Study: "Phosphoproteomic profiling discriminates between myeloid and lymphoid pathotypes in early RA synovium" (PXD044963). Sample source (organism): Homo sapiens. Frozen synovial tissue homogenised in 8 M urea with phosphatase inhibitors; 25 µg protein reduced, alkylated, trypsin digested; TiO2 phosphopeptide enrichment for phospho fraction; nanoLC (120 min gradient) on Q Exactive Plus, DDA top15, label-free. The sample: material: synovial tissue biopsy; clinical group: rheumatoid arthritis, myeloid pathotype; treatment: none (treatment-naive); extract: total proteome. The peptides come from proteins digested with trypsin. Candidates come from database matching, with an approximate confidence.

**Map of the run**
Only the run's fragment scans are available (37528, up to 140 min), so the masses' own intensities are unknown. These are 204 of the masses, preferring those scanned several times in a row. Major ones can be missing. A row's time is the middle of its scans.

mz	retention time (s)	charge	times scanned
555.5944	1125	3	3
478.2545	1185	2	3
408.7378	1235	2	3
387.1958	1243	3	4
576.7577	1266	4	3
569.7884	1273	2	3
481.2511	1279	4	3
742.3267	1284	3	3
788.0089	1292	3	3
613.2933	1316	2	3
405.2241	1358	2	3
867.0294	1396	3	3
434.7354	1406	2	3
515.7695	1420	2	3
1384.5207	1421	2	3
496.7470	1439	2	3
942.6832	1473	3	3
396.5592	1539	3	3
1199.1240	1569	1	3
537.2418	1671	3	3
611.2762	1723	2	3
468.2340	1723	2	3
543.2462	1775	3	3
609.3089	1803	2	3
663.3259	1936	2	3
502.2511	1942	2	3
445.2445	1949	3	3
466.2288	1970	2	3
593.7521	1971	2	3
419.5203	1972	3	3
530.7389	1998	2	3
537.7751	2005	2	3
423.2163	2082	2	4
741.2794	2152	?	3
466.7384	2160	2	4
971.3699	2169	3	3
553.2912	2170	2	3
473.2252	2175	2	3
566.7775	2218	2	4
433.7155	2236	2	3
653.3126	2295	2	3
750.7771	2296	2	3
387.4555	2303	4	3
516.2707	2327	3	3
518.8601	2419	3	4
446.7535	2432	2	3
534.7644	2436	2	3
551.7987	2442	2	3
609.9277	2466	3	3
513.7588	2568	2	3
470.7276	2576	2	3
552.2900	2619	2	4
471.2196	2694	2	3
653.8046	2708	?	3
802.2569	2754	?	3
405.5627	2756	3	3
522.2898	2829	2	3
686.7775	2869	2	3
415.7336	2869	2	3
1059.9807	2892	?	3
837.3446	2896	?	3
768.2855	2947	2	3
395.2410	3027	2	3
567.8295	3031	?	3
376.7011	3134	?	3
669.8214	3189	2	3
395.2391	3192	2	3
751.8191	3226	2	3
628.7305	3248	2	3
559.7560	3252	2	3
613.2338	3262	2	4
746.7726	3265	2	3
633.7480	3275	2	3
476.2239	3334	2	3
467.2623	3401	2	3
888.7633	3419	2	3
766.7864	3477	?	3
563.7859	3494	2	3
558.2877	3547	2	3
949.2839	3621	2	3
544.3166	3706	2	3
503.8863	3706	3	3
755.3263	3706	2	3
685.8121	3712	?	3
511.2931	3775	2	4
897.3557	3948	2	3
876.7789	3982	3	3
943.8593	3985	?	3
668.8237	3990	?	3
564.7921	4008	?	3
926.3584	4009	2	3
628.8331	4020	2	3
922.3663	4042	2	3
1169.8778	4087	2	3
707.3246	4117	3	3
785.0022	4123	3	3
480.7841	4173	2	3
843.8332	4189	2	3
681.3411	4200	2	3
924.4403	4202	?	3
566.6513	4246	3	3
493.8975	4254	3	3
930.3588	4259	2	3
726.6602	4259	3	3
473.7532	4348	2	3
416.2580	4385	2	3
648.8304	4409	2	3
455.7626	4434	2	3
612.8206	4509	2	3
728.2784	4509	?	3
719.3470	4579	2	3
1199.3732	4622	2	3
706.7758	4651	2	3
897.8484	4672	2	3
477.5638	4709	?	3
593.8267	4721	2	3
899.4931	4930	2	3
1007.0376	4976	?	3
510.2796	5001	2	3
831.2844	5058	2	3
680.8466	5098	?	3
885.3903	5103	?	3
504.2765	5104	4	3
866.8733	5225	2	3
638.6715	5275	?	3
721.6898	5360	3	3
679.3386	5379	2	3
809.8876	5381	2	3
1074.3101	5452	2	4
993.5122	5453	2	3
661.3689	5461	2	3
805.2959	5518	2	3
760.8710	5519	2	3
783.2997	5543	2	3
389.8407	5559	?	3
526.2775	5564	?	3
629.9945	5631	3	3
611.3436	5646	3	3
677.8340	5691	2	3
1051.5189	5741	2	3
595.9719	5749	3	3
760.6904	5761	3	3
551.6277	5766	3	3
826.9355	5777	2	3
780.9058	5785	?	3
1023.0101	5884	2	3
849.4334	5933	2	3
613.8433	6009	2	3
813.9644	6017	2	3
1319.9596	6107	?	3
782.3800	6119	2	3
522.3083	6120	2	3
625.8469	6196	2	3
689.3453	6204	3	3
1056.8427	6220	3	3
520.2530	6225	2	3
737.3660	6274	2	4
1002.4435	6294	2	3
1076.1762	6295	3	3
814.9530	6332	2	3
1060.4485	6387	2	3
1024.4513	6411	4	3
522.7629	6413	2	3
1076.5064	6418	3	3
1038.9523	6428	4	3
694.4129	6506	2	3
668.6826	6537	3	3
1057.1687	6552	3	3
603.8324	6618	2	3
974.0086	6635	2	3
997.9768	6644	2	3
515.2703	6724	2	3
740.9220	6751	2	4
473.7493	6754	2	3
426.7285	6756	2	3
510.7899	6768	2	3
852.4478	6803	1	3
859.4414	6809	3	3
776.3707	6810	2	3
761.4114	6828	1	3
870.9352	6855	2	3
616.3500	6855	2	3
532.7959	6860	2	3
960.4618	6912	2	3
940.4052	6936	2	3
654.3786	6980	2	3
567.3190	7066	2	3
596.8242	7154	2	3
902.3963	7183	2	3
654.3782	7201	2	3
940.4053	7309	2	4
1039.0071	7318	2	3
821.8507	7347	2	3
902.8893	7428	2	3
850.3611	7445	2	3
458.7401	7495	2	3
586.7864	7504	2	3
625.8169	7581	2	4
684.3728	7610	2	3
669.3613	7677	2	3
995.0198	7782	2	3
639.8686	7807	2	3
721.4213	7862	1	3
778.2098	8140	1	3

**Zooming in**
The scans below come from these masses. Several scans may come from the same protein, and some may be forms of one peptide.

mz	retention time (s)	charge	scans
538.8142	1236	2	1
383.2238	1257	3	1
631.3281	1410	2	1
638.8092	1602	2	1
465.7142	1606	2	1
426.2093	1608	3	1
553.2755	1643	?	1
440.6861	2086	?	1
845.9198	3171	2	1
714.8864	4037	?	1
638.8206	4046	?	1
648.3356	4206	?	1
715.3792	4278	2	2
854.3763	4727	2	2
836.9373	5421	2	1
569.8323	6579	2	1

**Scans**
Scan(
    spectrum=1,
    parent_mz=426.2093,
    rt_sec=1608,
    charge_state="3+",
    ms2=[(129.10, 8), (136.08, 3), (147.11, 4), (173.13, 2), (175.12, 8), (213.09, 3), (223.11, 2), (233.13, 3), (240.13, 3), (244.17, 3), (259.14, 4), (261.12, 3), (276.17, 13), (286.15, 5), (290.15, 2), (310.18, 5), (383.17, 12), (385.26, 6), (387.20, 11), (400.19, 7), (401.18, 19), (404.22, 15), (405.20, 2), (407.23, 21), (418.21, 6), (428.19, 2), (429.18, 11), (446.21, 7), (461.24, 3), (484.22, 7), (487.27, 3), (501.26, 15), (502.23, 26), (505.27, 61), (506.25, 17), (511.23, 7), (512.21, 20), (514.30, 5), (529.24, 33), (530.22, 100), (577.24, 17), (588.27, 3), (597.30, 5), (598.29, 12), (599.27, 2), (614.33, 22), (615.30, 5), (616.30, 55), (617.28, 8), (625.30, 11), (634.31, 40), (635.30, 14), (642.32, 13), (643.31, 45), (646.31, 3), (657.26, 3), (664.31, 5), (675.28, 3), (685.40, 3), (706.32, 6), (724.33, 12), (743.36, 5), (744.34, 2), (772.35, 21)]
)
Peptide call: ERDQ[Deamidated]LETQTR
Certainty: firm
Other candidates: none
Peak labels:
ion	m/z
y1+	175.12
y2+	276.17
y3+	404.22
y4+	505.27
y5+	634.31
b2+	286.15
b3+	401.18
b4+	530.22
b5+	643.31
b6+	772.35
y2-NH3+	259.14
y3-NH3+	387.20
y5-H2O+	616.30
y5-NH3+	617.28
b3-H2O+	383.17
b4-H2O+	512.21
b5-H2O+	625.30
b7-H2O++	428.19
a4+	502.23

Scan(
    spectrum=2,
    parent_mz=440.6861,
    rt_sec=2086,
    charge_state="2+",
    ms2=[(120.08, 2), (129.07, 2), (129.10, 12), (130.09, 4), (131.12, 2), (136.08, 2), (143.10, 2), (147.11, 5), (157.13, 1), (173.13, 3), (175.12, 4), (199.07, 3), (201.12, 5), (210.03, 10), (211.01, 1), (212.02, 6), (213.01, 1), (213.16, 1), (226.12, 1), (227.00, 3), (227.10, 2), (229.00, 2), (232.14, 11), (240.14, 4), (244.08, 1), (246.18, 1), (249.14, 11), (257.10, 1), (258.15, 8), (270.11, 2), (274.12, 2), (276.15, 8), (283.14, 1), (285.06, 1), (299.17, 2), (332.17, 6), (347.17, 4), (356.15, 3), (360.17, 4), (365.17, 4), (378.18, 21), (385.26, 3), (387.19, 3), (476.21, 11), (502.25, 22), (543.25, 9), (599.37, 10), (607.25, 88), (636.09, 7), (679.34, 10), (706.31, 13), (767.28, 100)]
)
Peptide call: IC[Carbamidomethyl]MEDGR
Certainty: firm
Other candidates: none
Peak labels:
ion	m/z
y1+	175.12
y2+	232.14
y3+	347.17
y4+	476.21
y5+	607.25
y6+	767.28
b2+	274.12

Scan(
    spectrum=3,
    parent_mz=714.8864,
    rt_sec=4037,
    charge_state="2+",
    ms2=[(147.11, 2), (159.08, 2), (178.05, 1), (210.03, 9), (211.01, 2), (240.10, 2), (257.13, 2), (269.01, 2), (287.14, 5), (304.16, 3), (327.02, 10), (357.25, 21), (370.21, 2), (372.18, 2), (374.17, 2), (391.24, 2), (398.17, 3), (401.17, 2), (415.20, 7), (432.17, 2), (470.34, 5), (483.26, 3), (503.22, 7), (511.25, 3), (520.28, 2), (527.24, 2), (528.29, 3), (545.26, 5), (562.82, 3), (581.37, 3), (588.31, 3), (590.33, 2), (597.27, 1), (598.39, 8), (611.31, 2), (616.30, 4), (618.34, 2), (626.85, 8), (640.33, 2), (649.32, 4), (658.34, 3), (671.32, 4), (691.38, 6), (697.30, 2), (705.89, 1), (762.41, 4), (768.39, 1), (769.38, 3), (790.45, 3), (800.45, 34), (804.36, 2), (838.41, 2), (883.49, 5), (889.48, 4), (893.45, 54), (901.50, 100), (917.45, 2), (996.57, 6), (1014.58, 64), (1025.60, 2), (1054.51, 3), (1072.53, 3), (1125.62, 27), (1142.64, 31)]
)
Peptide call: TGQQLTSDQLPIK
Certainty: firm
Other candidates: none
Peak labels:
ion	m/z
y1+	147.11
y3+	357.25
y4+	470.34
y5+	598.39
y7+	800.45
y8+	901.50
y9+	1014.58
y10+	1142.64
b2+	159.08
b3+	287.14
b4+	415.20
b10+	1072.53
y5-NH3+	581.37
y8-H2O+	883.49
y9-H2O+	996.57
y10-NH3+	1125.62
y10-H2O++	562.82
y11-H2O++	626.85
b4-NH3+	398.17
b5-NH3+	511.25
b6-H2O+	611.31
b10-H2O+	1054.51
prec-H2O++	705.89
internal QQ	257.13
internal QQL	370.21
internal TSDQ	432.17

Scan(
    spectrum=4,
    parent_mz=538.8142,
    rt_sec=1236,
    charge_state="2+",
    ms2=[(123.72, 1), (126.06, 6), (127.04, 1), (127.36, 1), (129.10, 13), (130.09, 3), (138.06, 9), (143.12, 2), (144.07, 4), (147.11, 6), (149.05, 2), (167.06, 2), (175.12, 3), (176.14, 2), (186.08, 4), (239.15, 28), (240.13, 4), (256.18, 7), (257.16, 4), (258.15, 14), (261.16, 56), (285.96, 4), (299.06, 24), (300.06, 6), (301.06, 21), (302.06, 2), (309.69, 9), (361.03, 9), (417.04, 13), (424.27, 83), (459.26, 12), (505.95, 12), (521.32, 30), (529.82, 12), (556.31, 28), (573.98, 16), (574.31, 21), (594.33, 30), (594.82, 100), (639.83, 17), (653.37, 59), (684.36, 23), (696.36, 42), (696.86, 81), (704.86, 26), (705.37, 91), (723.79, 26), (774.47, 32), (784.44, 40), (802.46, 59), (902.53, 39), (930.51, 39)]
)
Peptide call: VRPAPPPSQK
Certainty: firm
Other candidates: none
Peak labels:
ion	m/z
y1+	147.11
y4+	459.26
y5+	556.31
y6+	653.37
b2+	256.18
b4+	424.27
b5+	521.32
b5++	261.16
b6++	309.69
b8+	802.46
b9+	930.51
y1-H2O+	129.10
y1-NH3+	130.09
y2-H2O+	257.16
y2-NH3+	258.15
b2-NH3+	239.15
b8-H2O+	784.44
a8+	774.47
a9+	902.53
prec-H2O++	529.82

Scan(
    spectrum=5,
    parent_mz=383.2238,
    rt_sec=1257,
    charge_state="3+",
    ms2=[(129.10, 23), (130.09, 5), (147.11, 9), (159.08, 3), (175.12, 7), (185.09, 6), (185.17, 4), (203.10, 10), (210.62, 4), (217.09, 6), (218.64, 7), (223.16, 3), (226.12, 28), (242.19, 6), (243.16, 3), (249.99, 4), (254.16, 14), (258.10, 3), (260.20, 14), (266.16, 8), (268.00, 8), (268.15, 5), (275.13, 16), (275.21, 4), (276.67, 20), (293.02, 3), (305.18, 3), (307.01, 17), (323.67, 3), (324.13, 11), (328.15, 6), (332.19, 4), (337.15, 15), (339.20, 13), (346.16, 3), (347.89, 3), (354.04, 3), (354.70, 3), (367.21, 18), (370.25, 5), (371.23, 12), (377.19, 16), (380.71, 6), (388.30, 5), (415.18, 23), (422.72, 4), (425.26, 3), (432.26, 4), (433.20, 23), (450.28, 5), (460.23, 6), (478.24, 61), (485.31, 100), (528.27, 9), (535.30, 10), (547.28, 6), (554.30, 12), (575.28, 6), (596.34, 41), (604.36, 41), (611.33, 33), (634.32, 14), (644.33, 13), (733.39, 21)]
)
Peptide call: HKTPAQPQLK
Certainty: firm
Other candidates: none
Peak labels:
ion	m/z
y1+	147.11
y2+	260.20
y4+	485.31
y4++	243.16
b2+	266.16
b3+	367.21
b5+	535.30
b5++	268.15
b7++	380.71
y1-H2O+	129.10
y1-NH3+	130.09
y2-H2O+	242.19
y3-H2O+	370.25
y3-NH3+	371.23
y5-NH3+	596.34
b6-NH3++	323.67
internal PQL	339.20

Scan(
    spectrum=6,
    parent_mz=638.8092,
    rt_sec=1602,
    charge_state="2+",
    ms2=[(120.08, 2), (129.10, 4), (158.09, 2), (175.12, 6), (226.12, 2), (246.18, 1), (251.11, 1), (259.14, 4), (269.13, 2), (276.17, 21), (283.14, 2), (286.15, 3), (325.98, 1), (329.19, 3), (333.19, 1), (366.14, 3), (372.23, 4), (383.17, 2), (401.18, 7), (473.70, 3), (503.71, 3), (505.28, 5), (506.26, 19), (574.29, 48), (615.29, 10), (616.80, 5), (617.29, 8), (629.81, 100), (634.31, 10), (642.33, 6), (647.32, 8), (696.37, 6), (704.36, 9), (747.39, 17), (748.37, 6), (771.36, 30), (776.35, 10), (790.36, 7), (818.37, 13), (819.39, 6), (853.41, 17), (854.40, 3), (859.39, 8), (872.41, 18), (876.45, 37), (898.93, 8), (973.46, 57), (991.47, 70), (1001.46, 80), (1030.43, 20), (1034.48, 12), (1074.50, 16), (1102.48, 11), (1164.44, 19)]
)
The same neutral mass as scan 1, in a different charge state and at about the same time. A modification may sit on another residue here, which would move the fragments between the two sites. The peaks in common include scan 1's b2+, b3+, y1+ and y2+.
Peptide call: ERDQLETQ[Deamidated]TR
Certainty: firm
Other candidates: none
Peak labels:
ion	m/z
y1+	175.12
y2+	276.17
y4+	506.26
y7+	876.45
y8+	991.47
y9++	574.29
b2+	286.15
b3+	401.18
b5+	642.33
b6+	771.36
b7+	872.41
b8+	1001.46
y1-NH3+	158.09
y2-NH3+	259.14
y5-H2O+	617.29
y8-H2O+	973.46
b2-NH3+	269.13
b3-H2O+	383.17
b7-H2O+	854.40
prec-H2O++	629.81

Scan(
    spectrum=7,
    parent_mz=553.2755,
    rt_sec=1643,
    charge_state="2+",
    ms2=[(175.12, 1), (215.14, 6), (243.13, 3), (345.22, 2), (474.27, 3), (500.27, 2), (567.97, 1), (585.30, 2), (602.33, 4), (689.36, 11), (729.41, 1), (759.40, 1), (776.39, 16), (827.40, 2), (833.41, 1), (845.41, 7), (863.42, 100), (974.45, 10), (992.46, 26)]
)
Peptide call: LESSSQEVAR
Certainty: firm
Other candidates: none
Peak labels:
ion	m/z
y1+	175.12
y3+	345.22
y4+	474.27
y5+	602.33
y6+	689.36
y7+	776.39
y8+	863.42
y9+	992.46
b2+	243.13
y5-NH3+	585.30
y8-H2O+	845.41
y9-H2O+	974.45
a2+	215.14

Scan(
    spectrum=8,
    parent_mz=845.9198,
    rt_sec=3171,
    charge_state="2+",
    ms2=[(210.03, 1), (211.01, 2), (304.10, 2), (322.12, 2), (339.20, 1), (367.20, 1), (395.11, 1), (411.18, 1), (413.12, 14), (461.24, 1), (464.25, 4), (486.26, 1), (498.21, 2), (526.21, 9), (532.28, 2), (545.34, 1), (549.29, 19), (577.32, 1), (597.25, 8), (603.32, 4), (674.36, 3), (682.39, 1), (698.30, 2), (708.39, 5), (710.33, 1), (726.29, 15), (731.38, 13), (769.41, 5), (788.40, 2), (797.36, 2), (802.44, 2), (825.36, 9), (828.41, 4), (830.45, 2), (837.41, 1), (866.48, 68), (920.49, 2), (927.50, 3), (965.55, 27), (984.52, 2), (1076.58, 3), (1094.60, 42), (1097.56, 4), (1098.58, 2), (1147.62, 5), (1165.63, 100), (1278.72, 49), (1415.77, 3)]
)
Peptide call: DC[Carbamidomethyl]HLAQ[Deamidated]VPSHTVVAR
Certainty: firm
Other candidates: none
Peak labels:
ion	m/z
y5+	545.34
y6+	682.39
y8+	866.48
y9+	965.55
y10+	1094.60
y11+	1165.63
y12+	1278.72
y13+	1415.77
y13++	708.39
y14++	788.40
b3+	413.12
b4+	526.21
b5+	597.25
b6+	726.29
b7+	825.36
y10-H2O+	1076.58
y11-H2O+	1147.62
b3-H2O+	395.11
a4+	498.21
a6+	698.30
a7+	797.36
prec-NH3++	837.41
internal C[Carbamidomethyl]HL	411.18

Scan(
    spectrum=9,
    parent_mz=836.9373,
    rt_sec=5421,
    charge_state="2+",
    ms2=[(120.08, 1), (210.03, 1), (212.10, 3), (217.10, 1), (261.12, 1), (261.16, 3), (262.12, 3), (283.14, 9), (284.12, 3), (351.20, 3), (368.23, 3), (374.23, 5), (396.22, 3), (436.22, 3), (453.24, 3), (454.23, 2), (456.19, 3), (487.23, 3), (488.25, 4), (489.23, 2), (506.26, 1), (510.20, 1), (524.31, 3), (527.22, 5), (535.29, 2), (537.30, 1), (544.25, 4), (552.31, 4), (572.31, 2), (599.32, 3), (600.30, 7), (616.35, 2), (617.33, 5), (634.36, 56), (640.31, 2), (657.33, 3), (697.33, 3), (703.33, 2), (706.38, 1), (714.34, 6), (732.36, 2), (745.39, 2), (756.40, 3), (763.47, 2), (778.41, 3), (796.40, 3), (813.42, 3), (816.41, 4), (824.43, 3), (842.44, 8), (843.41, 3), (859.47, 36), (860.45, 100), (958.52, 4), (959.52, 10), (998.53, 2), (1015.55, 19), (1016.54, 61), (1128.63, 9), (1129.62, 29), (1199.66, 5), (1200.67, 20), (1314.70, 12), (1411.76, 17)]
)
Peptide call: FNPNAIGVPQ[Deamidated]PYLNK
Certainty: good
Other candidates: none
Peak labels:
ion	m/z
y2+	261.16
y4+	537.30
y5+	634.36
y7+	860.45
y8+	959.52
y9+	1016.54
y10+	1129.62
y11+	1200.67
y12+	1314.70
y13+	1411.76
y13++	706.38
b2+	262.12
b5+	544.25
b6+	657.33
b8+	813.42
y5-NH3+	617.33
y7-NH3+	843.41
b4-NH3+	456.19
b5-NH3+	527.22
b6-NH3+	640.31
b7-NH3+	697.33
b8-NH3+	796.40
internal NP	212.10
internal PY	261.12
internal PNA	283.14
internal PNAI	396.22
internal PNAIG	453.24
internal PYLN	488.25
internal PNAIGV	552.31
internal PQ[Deamidated]PYL	600.30
internal PQ[Deamidated]PYLN	714.34
F immonium	120.08

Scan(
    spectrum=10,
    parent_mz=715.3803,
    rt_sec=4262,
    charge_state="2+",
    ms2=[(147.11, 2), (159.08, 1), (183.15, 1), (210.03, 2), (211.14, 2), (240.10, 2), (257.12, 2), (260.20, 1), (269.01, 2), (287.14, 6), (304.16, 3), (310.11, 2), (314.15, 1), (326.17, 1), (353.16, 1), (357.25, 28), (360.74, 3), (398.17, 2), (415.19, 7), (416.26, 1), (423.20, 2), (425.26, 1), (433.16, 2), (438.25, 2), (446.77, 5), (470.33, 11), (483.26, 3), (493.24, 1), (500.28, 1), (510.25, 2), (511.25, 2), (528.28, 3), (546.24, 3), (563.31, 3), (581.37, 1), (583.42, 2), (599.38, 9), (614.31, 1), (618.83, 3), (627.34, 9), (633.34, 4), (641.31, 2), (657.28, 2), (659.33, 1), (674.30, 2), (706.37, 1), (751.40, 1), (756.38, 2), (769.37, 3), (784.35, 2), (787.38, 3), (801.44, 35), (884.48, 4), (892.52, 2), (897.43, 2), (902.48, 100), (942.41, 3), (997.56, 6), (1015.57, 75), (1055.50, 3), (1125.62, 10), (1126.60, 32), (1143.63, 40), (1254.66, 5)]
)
Relative to scan 3, the neutral mass is about 0.99 Da heavier. Recurring here: scan 3's b2+, b3+, b4+, y1+, y3+ and y4+. Moved by the same mass: that scan's y5+ to 599.38, y7+ to 801.44, y8+ to 902.48, y9+ to 1015.57, y10+ to 1143.63.
Peptide call: TGQQLTSDQ[Deamidated]LPIK
Certainty: firm
Other candidates: none
Peak labels:
ion	m/z
y1+	147.11
y2+	260.20
y3+	357.25
y4+	470.33
y5+	599.38
y7+	801.44
y8+	902.48
y9+	1015.57
y10+	1143.63
b2+	159.08
b3+	287.14
b4+	415.19
b5+	528.28
y9-H2O+	997.56
y10-H2O+	1125.62
y10-NH3+	1126.60
y10-H2O++	563.31
y11-NH3+	1254.66
y11-H2O++	627.34
b4-NH3+	398.17
b5-NH3+	511.25
b9-H2O+	942.41
b10-H2O+	1055.50
a5+	500.28
prec-H2O++	706.37
internal LP-CO	183.15
internal LP	211.14
internal QQ	257.12
internal GQQ	314.15
internal TSDQ[Deamidated]	433.16

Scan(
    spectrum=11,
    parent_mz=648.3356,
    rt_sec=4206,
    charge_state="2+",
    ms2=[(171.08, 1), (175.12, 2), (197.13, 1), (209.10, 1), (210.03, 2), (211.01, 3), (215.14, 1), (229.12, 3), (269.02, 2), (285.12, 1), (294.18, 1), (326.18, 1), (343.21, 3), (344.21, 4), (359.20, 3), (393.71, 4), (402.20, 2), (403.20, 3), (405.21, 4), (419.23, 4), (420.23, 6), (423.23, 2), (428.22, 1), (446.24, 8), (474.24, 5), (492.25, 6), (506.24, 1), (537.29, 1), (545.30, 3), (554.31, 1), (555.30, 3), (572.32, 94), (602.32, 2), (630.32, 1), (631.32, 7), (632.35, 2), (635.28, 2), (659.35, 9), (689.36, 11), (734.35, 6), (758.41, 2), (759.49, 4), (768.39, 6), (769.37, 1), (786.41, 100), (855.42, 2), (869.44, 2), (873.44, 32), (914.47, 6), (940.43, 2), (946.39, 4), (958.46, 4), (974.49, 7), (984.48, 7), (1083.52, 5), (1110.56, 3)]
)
Peptide call: [Gln->pyro-Glu]-QPLTSPGSVSPSR
Certainty: firm
Other candidates: none
Peak labels:
ion	m/z
y1+	175.12
y3+	359.20
y4+	446.24
y5+	545.30
y6+	632.35
y7+	689.36
y8+	786.41
y8++	393.71
y9+	873.44
y10+	974.49
b2+	209.10
b4+	423.23
y8-H2O+	768.39
y9-H2O+	855.42
b4-H2O+	405.21
b5-H2O+	492.25
a3+	294.18
internal LT	215.14

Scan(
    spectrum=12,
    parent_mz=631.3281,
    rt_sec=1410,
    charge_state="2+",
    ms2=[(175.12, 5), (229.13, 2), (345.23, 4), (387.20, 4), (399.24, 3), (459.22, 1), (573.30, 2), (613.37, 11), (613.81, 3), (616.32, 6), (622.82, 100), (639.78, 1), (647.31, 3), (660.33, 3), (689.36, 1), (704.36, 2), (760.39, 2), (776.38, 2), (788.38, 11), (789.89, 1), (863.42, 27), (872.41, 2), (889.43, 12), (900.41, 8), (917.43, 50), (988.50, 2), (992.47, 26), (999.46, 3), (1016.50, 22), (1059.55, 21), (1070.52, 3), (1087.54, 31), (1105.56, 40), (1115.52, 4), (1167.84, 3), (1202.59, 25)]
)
Relative to scan 7, this peptide measures about 156.11 Da heavier. Shared peaks include scan 7's y1+, y3+, y6+, y8+ and y9+. Shifted by that mass: scan 7's b2+ to 399.24 (b3+ here).
Peptide call: RLESSSQEVAR
Certainty: firm
Other candidates: none
Peak labels:
ion	m/z
y1+	175.12
y3+	345.23
y6+	689.36
y8+	863.42
y9+	992.47
y10+	1105.56
b3+	399.24
b5+	573.30
b6+	660.33
b7+	788.38
b8+	917.43
b8++	459.22
b9+	1016.50
b10+	1087.54
y2-NH3+	229.13
b8-NH3+	900.41
b9-NH3+	999.46
b10-NH3+	1070.52
a7+	760.39
a8+	889.43
a9+	988.50
a10+	1059.55
prec-NH3++	622.82

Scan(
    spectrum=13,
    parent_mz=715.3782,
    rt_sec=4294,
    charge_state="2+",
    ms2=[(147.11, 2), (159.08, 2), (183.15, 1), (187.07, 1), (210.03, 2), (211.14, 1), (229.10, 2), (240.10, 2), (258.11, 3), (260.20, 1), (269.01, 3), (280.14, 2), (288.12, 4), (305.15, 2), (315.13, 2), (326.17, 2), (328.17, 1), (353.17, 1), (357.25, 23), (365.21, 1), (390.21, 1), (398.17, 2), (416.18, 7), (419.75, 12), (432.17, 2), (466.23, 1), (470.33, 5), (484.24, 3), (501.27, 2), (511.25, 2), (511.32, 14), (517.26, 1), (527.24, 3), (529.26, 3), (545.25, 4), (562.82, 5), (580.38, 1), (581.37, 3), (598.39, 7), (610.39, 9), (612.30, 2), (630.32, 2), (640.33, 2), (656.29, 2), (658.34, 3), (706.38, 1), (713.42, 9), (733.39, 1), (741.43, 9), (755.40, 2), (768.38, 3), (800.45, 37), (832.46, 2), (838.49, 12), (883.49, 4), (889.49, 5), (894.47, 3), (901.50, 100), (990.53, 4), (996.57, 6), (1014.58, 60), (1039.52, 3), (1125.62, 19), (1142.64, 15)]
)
Same precursor as scan 10. A modification may sit on another residue here, which would move the fragments between the two sites. Shared peaks include scan 10's b2+, y1+, y2+, y3+ and y4+.
Peptide call: TGQ[Deamidated]QLTSDQLPIK
Certainty: firm
Other candidates: none
Peak labels:
ion	m/z
y1+	147.11
y2+	260.20
y3+	357.25
y4+	470.33
y5+	598.39
y6+	713.42
y7+	800.45
y8+	901.50
y9+	1014.58
y10+	1142.64
b2+	159.08
b3+	288.12
b4+	416.18
b5+	529.26
y5-NH3+	581.37
y8-H2O+	883.49
y9-H2O+	996.57
y10-NH3+	1125.62
y10-H2O++	562.82
b4-H2O+	398.17
b5-H2O+	511.25
b6-H2O+	612.30
a5+	501.27
prec-H2O++	706.38
internal LP-CO	183.15
internal GQ[Deamidated]	187.07
internal LP	211.14
internal Q[Deamidated]Q	258.11
internal GQ[Deamidated]Q	315.13
internal TSDQ	432.17

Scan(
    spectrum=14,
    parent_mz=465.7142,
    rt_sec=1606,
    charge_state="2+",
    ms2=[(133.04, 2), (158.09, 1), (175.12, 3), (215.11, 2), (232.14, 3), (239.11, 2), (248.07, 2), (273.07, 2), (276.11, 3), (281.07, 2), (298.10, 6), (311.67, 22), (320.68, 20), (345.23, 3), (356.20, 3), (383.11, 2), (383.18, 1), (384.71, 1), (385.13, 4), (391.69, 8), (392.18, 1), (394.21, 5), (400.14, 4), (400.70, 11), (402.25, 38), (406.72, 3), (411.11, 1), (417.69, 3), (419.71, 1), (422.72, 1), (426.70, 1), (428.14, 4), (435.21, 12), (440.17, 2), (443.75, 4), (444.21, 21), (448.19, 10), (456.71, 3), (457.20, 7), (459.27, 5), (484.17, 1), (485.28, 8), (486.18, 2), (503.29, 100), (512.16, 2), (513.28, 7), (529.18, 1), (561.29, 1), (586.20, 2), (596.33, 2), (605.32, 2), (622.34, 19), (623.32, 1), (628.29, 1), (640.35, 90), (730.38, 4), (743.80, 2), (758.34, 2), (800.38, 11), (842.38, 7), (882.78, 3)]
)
Peptide call: [Carbamyl]-SC[Carbamidomethyl]HTGLGR
Certainty: good
Other candidates: none
Peak labels:
ion	m/z
y1+	175.12
y2+	232.14
y3+	345.23
y4+	402.25
y5+	503.29
y6+	640.35
y6++	320.68
y7+	800.38
y7++	400.70
b3+	428.14
b4+	529.18
b5+	586.20
y1-NH3+	158.09
y2-NH3+	215.11
y5-H2O+	485.28
y6-H2O+	622.34
y6-H2O++	311.67
y7-H2O++	391.69
y7-NH3++	392.18
b2-H2O+	273.07
a3+	400.14
prec-H2O++	456.71
prec-NH3++	457.20
internal HT	239.11
internal C[Carbamidomethyl]H	298.10
C(cam) immonium	133.04

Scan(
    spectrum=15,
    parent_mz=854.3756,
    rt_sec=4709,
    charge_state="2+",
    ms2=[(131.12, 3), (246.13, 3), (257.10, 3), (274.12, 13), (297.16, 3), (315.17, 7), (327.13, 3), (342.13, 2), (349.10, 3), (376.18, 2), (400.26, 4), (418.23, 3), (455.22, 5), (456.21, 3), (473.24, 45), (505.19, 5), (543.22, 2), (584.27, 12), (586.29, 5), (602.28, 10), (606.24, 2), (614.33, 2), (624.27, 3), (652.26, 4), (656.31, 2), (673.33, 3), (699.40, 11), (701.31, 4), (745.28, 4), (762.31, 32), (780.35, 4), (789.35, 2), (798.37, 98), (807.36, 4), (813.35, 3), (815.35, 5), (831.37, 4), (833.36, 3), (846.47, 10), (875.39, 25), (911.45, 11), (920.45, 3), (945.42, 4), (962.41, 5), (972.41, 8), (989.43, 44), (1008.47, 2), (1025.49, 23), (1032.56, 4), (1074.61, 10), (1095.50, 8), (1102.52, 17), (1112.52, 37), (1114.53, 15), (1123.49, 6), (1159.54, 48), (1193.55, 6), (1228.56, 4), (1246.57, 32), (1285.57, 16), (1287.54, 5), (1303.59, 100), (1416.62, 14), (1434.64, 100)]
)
Peptide call: LC[Carbamidomethyl]MGSGLNLC[Carbamidomethyl]EPNN[Deamidated]K
Certainty: good
Other candidates: LC[Carbamidomethyl]MGSGLNLC[Carbamidomethyl]EPN[Deamidated]NK, speculative
Peak labels under the best match:
ion	m/z
y3+	376.18
y4+	473.24
y5+	602.28
y6+	762.31
y7+	875.39
y8+	989.43
y9+	1102.52
y10+	1159.54
y11+	1246.57
y12+	1303.59
y13+	1434.64
b2+	274.12
b6+	606.24
b8+	833.36
y4-H2O+	455.22
y4-NH3+	456.21
y5-H2O+	584.27
y6-NH3+	745.28
y8-NH3+	972.41
y11-H2O+	1228.56
y13-H2O+	1416.62
b7-H2O+	701.31
b8-H2O+	815.35
a2+	246.13
internal GSGL	315.17
internal PNN[Deamidated]	327.13
internal C[Carbamidomethyl]MG	349.10

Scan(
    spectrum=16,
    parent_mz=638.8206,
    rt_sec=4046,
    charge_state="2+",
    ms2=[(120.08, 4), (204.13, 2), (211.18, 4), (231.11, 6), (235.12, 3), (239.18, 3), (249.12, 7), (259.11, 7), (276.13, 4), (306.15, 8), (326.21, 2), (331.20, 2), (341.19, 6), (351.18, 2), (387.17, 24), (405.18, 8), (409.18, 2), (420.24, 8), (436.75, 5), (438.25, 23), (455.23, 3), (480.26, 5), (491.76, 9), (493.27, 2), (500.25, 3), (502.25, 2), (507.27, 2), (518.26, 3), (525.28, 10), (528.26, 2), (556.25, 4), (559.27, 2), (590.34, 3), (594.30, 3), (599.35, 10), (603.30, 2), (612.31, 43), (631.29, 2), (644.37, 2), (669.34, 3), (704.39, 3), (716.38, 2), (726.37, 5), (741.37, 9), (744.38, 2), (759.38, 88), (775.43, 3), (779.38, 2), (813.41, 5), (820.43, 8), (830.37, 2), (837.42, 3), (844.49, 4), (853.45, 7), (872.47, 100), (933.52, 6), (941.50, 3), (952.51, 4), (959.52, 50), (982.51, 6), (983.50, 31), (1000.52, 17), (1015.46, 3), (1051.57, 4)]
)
Peptide call: EFQLFSSPHGK
Certainty: firm
Other candidates: none
Peak labels:
ion	m/z
y2+	204.13
y3+	341.19
y4+	438.25
y5+	525.28
y6+	612.31
y7+	759.38
y8+	872.47
y9+	1000.52
b3+	405.18
b4+	518.26
y4-H2O+	420.24
y5-H2O+	507.27
y6-H2O+	594.30
y7-H2O+	741.37
y9-H2O+	982.51
y9-NH3+	983.50
y9-H2O++	491.76
b2-H2O+	259.11
b3-H2O+	387.17
b4-H2O+	500.25
b9-H2O++	528.26
a2+	249.12
internal PH	235.12
internal FQ	276.13
internal SSPH	409.18
F immonium	120.08

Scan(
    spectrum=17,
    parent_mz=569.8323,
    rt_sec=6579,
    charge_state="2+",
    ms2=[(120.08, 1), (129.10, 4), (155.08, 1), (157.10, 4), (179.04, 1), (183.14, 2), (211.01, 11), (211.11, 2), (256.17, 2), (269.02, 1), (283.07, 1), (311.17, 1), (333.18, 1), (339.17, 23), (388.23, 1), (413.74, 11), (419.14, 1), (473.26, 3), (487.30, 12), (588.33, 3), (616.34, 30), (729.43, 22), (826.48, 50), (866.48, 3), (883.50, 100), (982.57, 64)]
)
Peptide call: [Carbamyl]-IVGPLEVNVR
Certainty: good
Other candidates: none
Peak labels:
ion	m/z
y3+	388.23
y4+	487.30
y5+	616.34
y6+	729.43
y7+	826.48
y7++	413.74
y8+	883.50
y9+	982.57
b1+	157.10
b2+	256.17
y8-NH3+	866.48
a1+	129.10
internal GP	155.08

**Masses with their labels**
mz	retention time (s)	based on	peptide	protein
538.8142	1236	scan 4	VRPAPPPSQK	ABI3BP
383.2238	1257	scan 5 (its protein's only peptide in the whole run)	HKTPAQPQLK	ANGPTL7 (rests on one peptide)
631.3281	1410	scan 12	RLESSSQEVAR	MYOC
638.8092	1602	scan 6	ERDQLETQ[Deamidated]TR	MYOC
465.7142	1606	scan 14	[Carbamyl]-SC[Carbamidomethyl]HTGLGR	TF
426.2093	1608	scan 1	ERDQ[Deamidated]LETQTR	MYOC
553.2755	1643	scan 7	LESSSQEVAR	MYOC
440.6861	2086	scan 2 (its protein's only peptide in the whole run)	IC[Carbamidomethyl]MEDGR	SRPX2 (rests on one peptide)
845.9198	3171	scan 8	DC[Carbamidomethyl]HLAQ[Deamidated]VPSHTVVAR	TF
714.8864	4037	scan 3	TGQQLTSDQLPIK	ABI3BP
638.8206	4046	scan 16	EFQLFSSPHGK	TF
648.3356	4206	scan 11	[Gln->pyro-Glu]-QPLTSPGSVSPSR	DMTN
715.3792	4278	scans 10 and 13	TGQQLTSDQ[Deamidated]LPIK	ABI3BP
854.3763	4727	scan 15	LC[Carbamidomethyl]MGSGLNLC[Carbamidomethyl]EPNN[Deamidated]K (site uncertain)	TF
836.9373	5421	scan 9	FNPNAIGVPQ[Deamidated]PYLNK	CILP
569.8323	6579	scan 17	[Carbamyl]-IVGPLEVNVR	CILP

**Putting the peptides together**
- Scans 1, 6, 7 and 12: 3 peptides of Myocilin (MYOC, Q99972). These scans cover residues 127-136 and 169-179 of its 504 residues.
- Scans 3, 4, 10 and 13: 2 peptides of Target of Nesh-SH3 (ABI3BP, Q7Z7G0). These scans cover residues 96-105 and 1017-1029 of its 1068 residues.
- Scans 8, 14, 15 and 16: 4 peptides of Serotransferrin (TF, P02787). These scans cover residues 136-143, 259-273, 300-310 and 516-530 of its 698 residues.
- Scans 9 and 17: 2 peptides of Cartilage intermediate layer protein 1 (CILP, O75339). These scans cover residues 842-856 and 960-969 of its 1184 residues.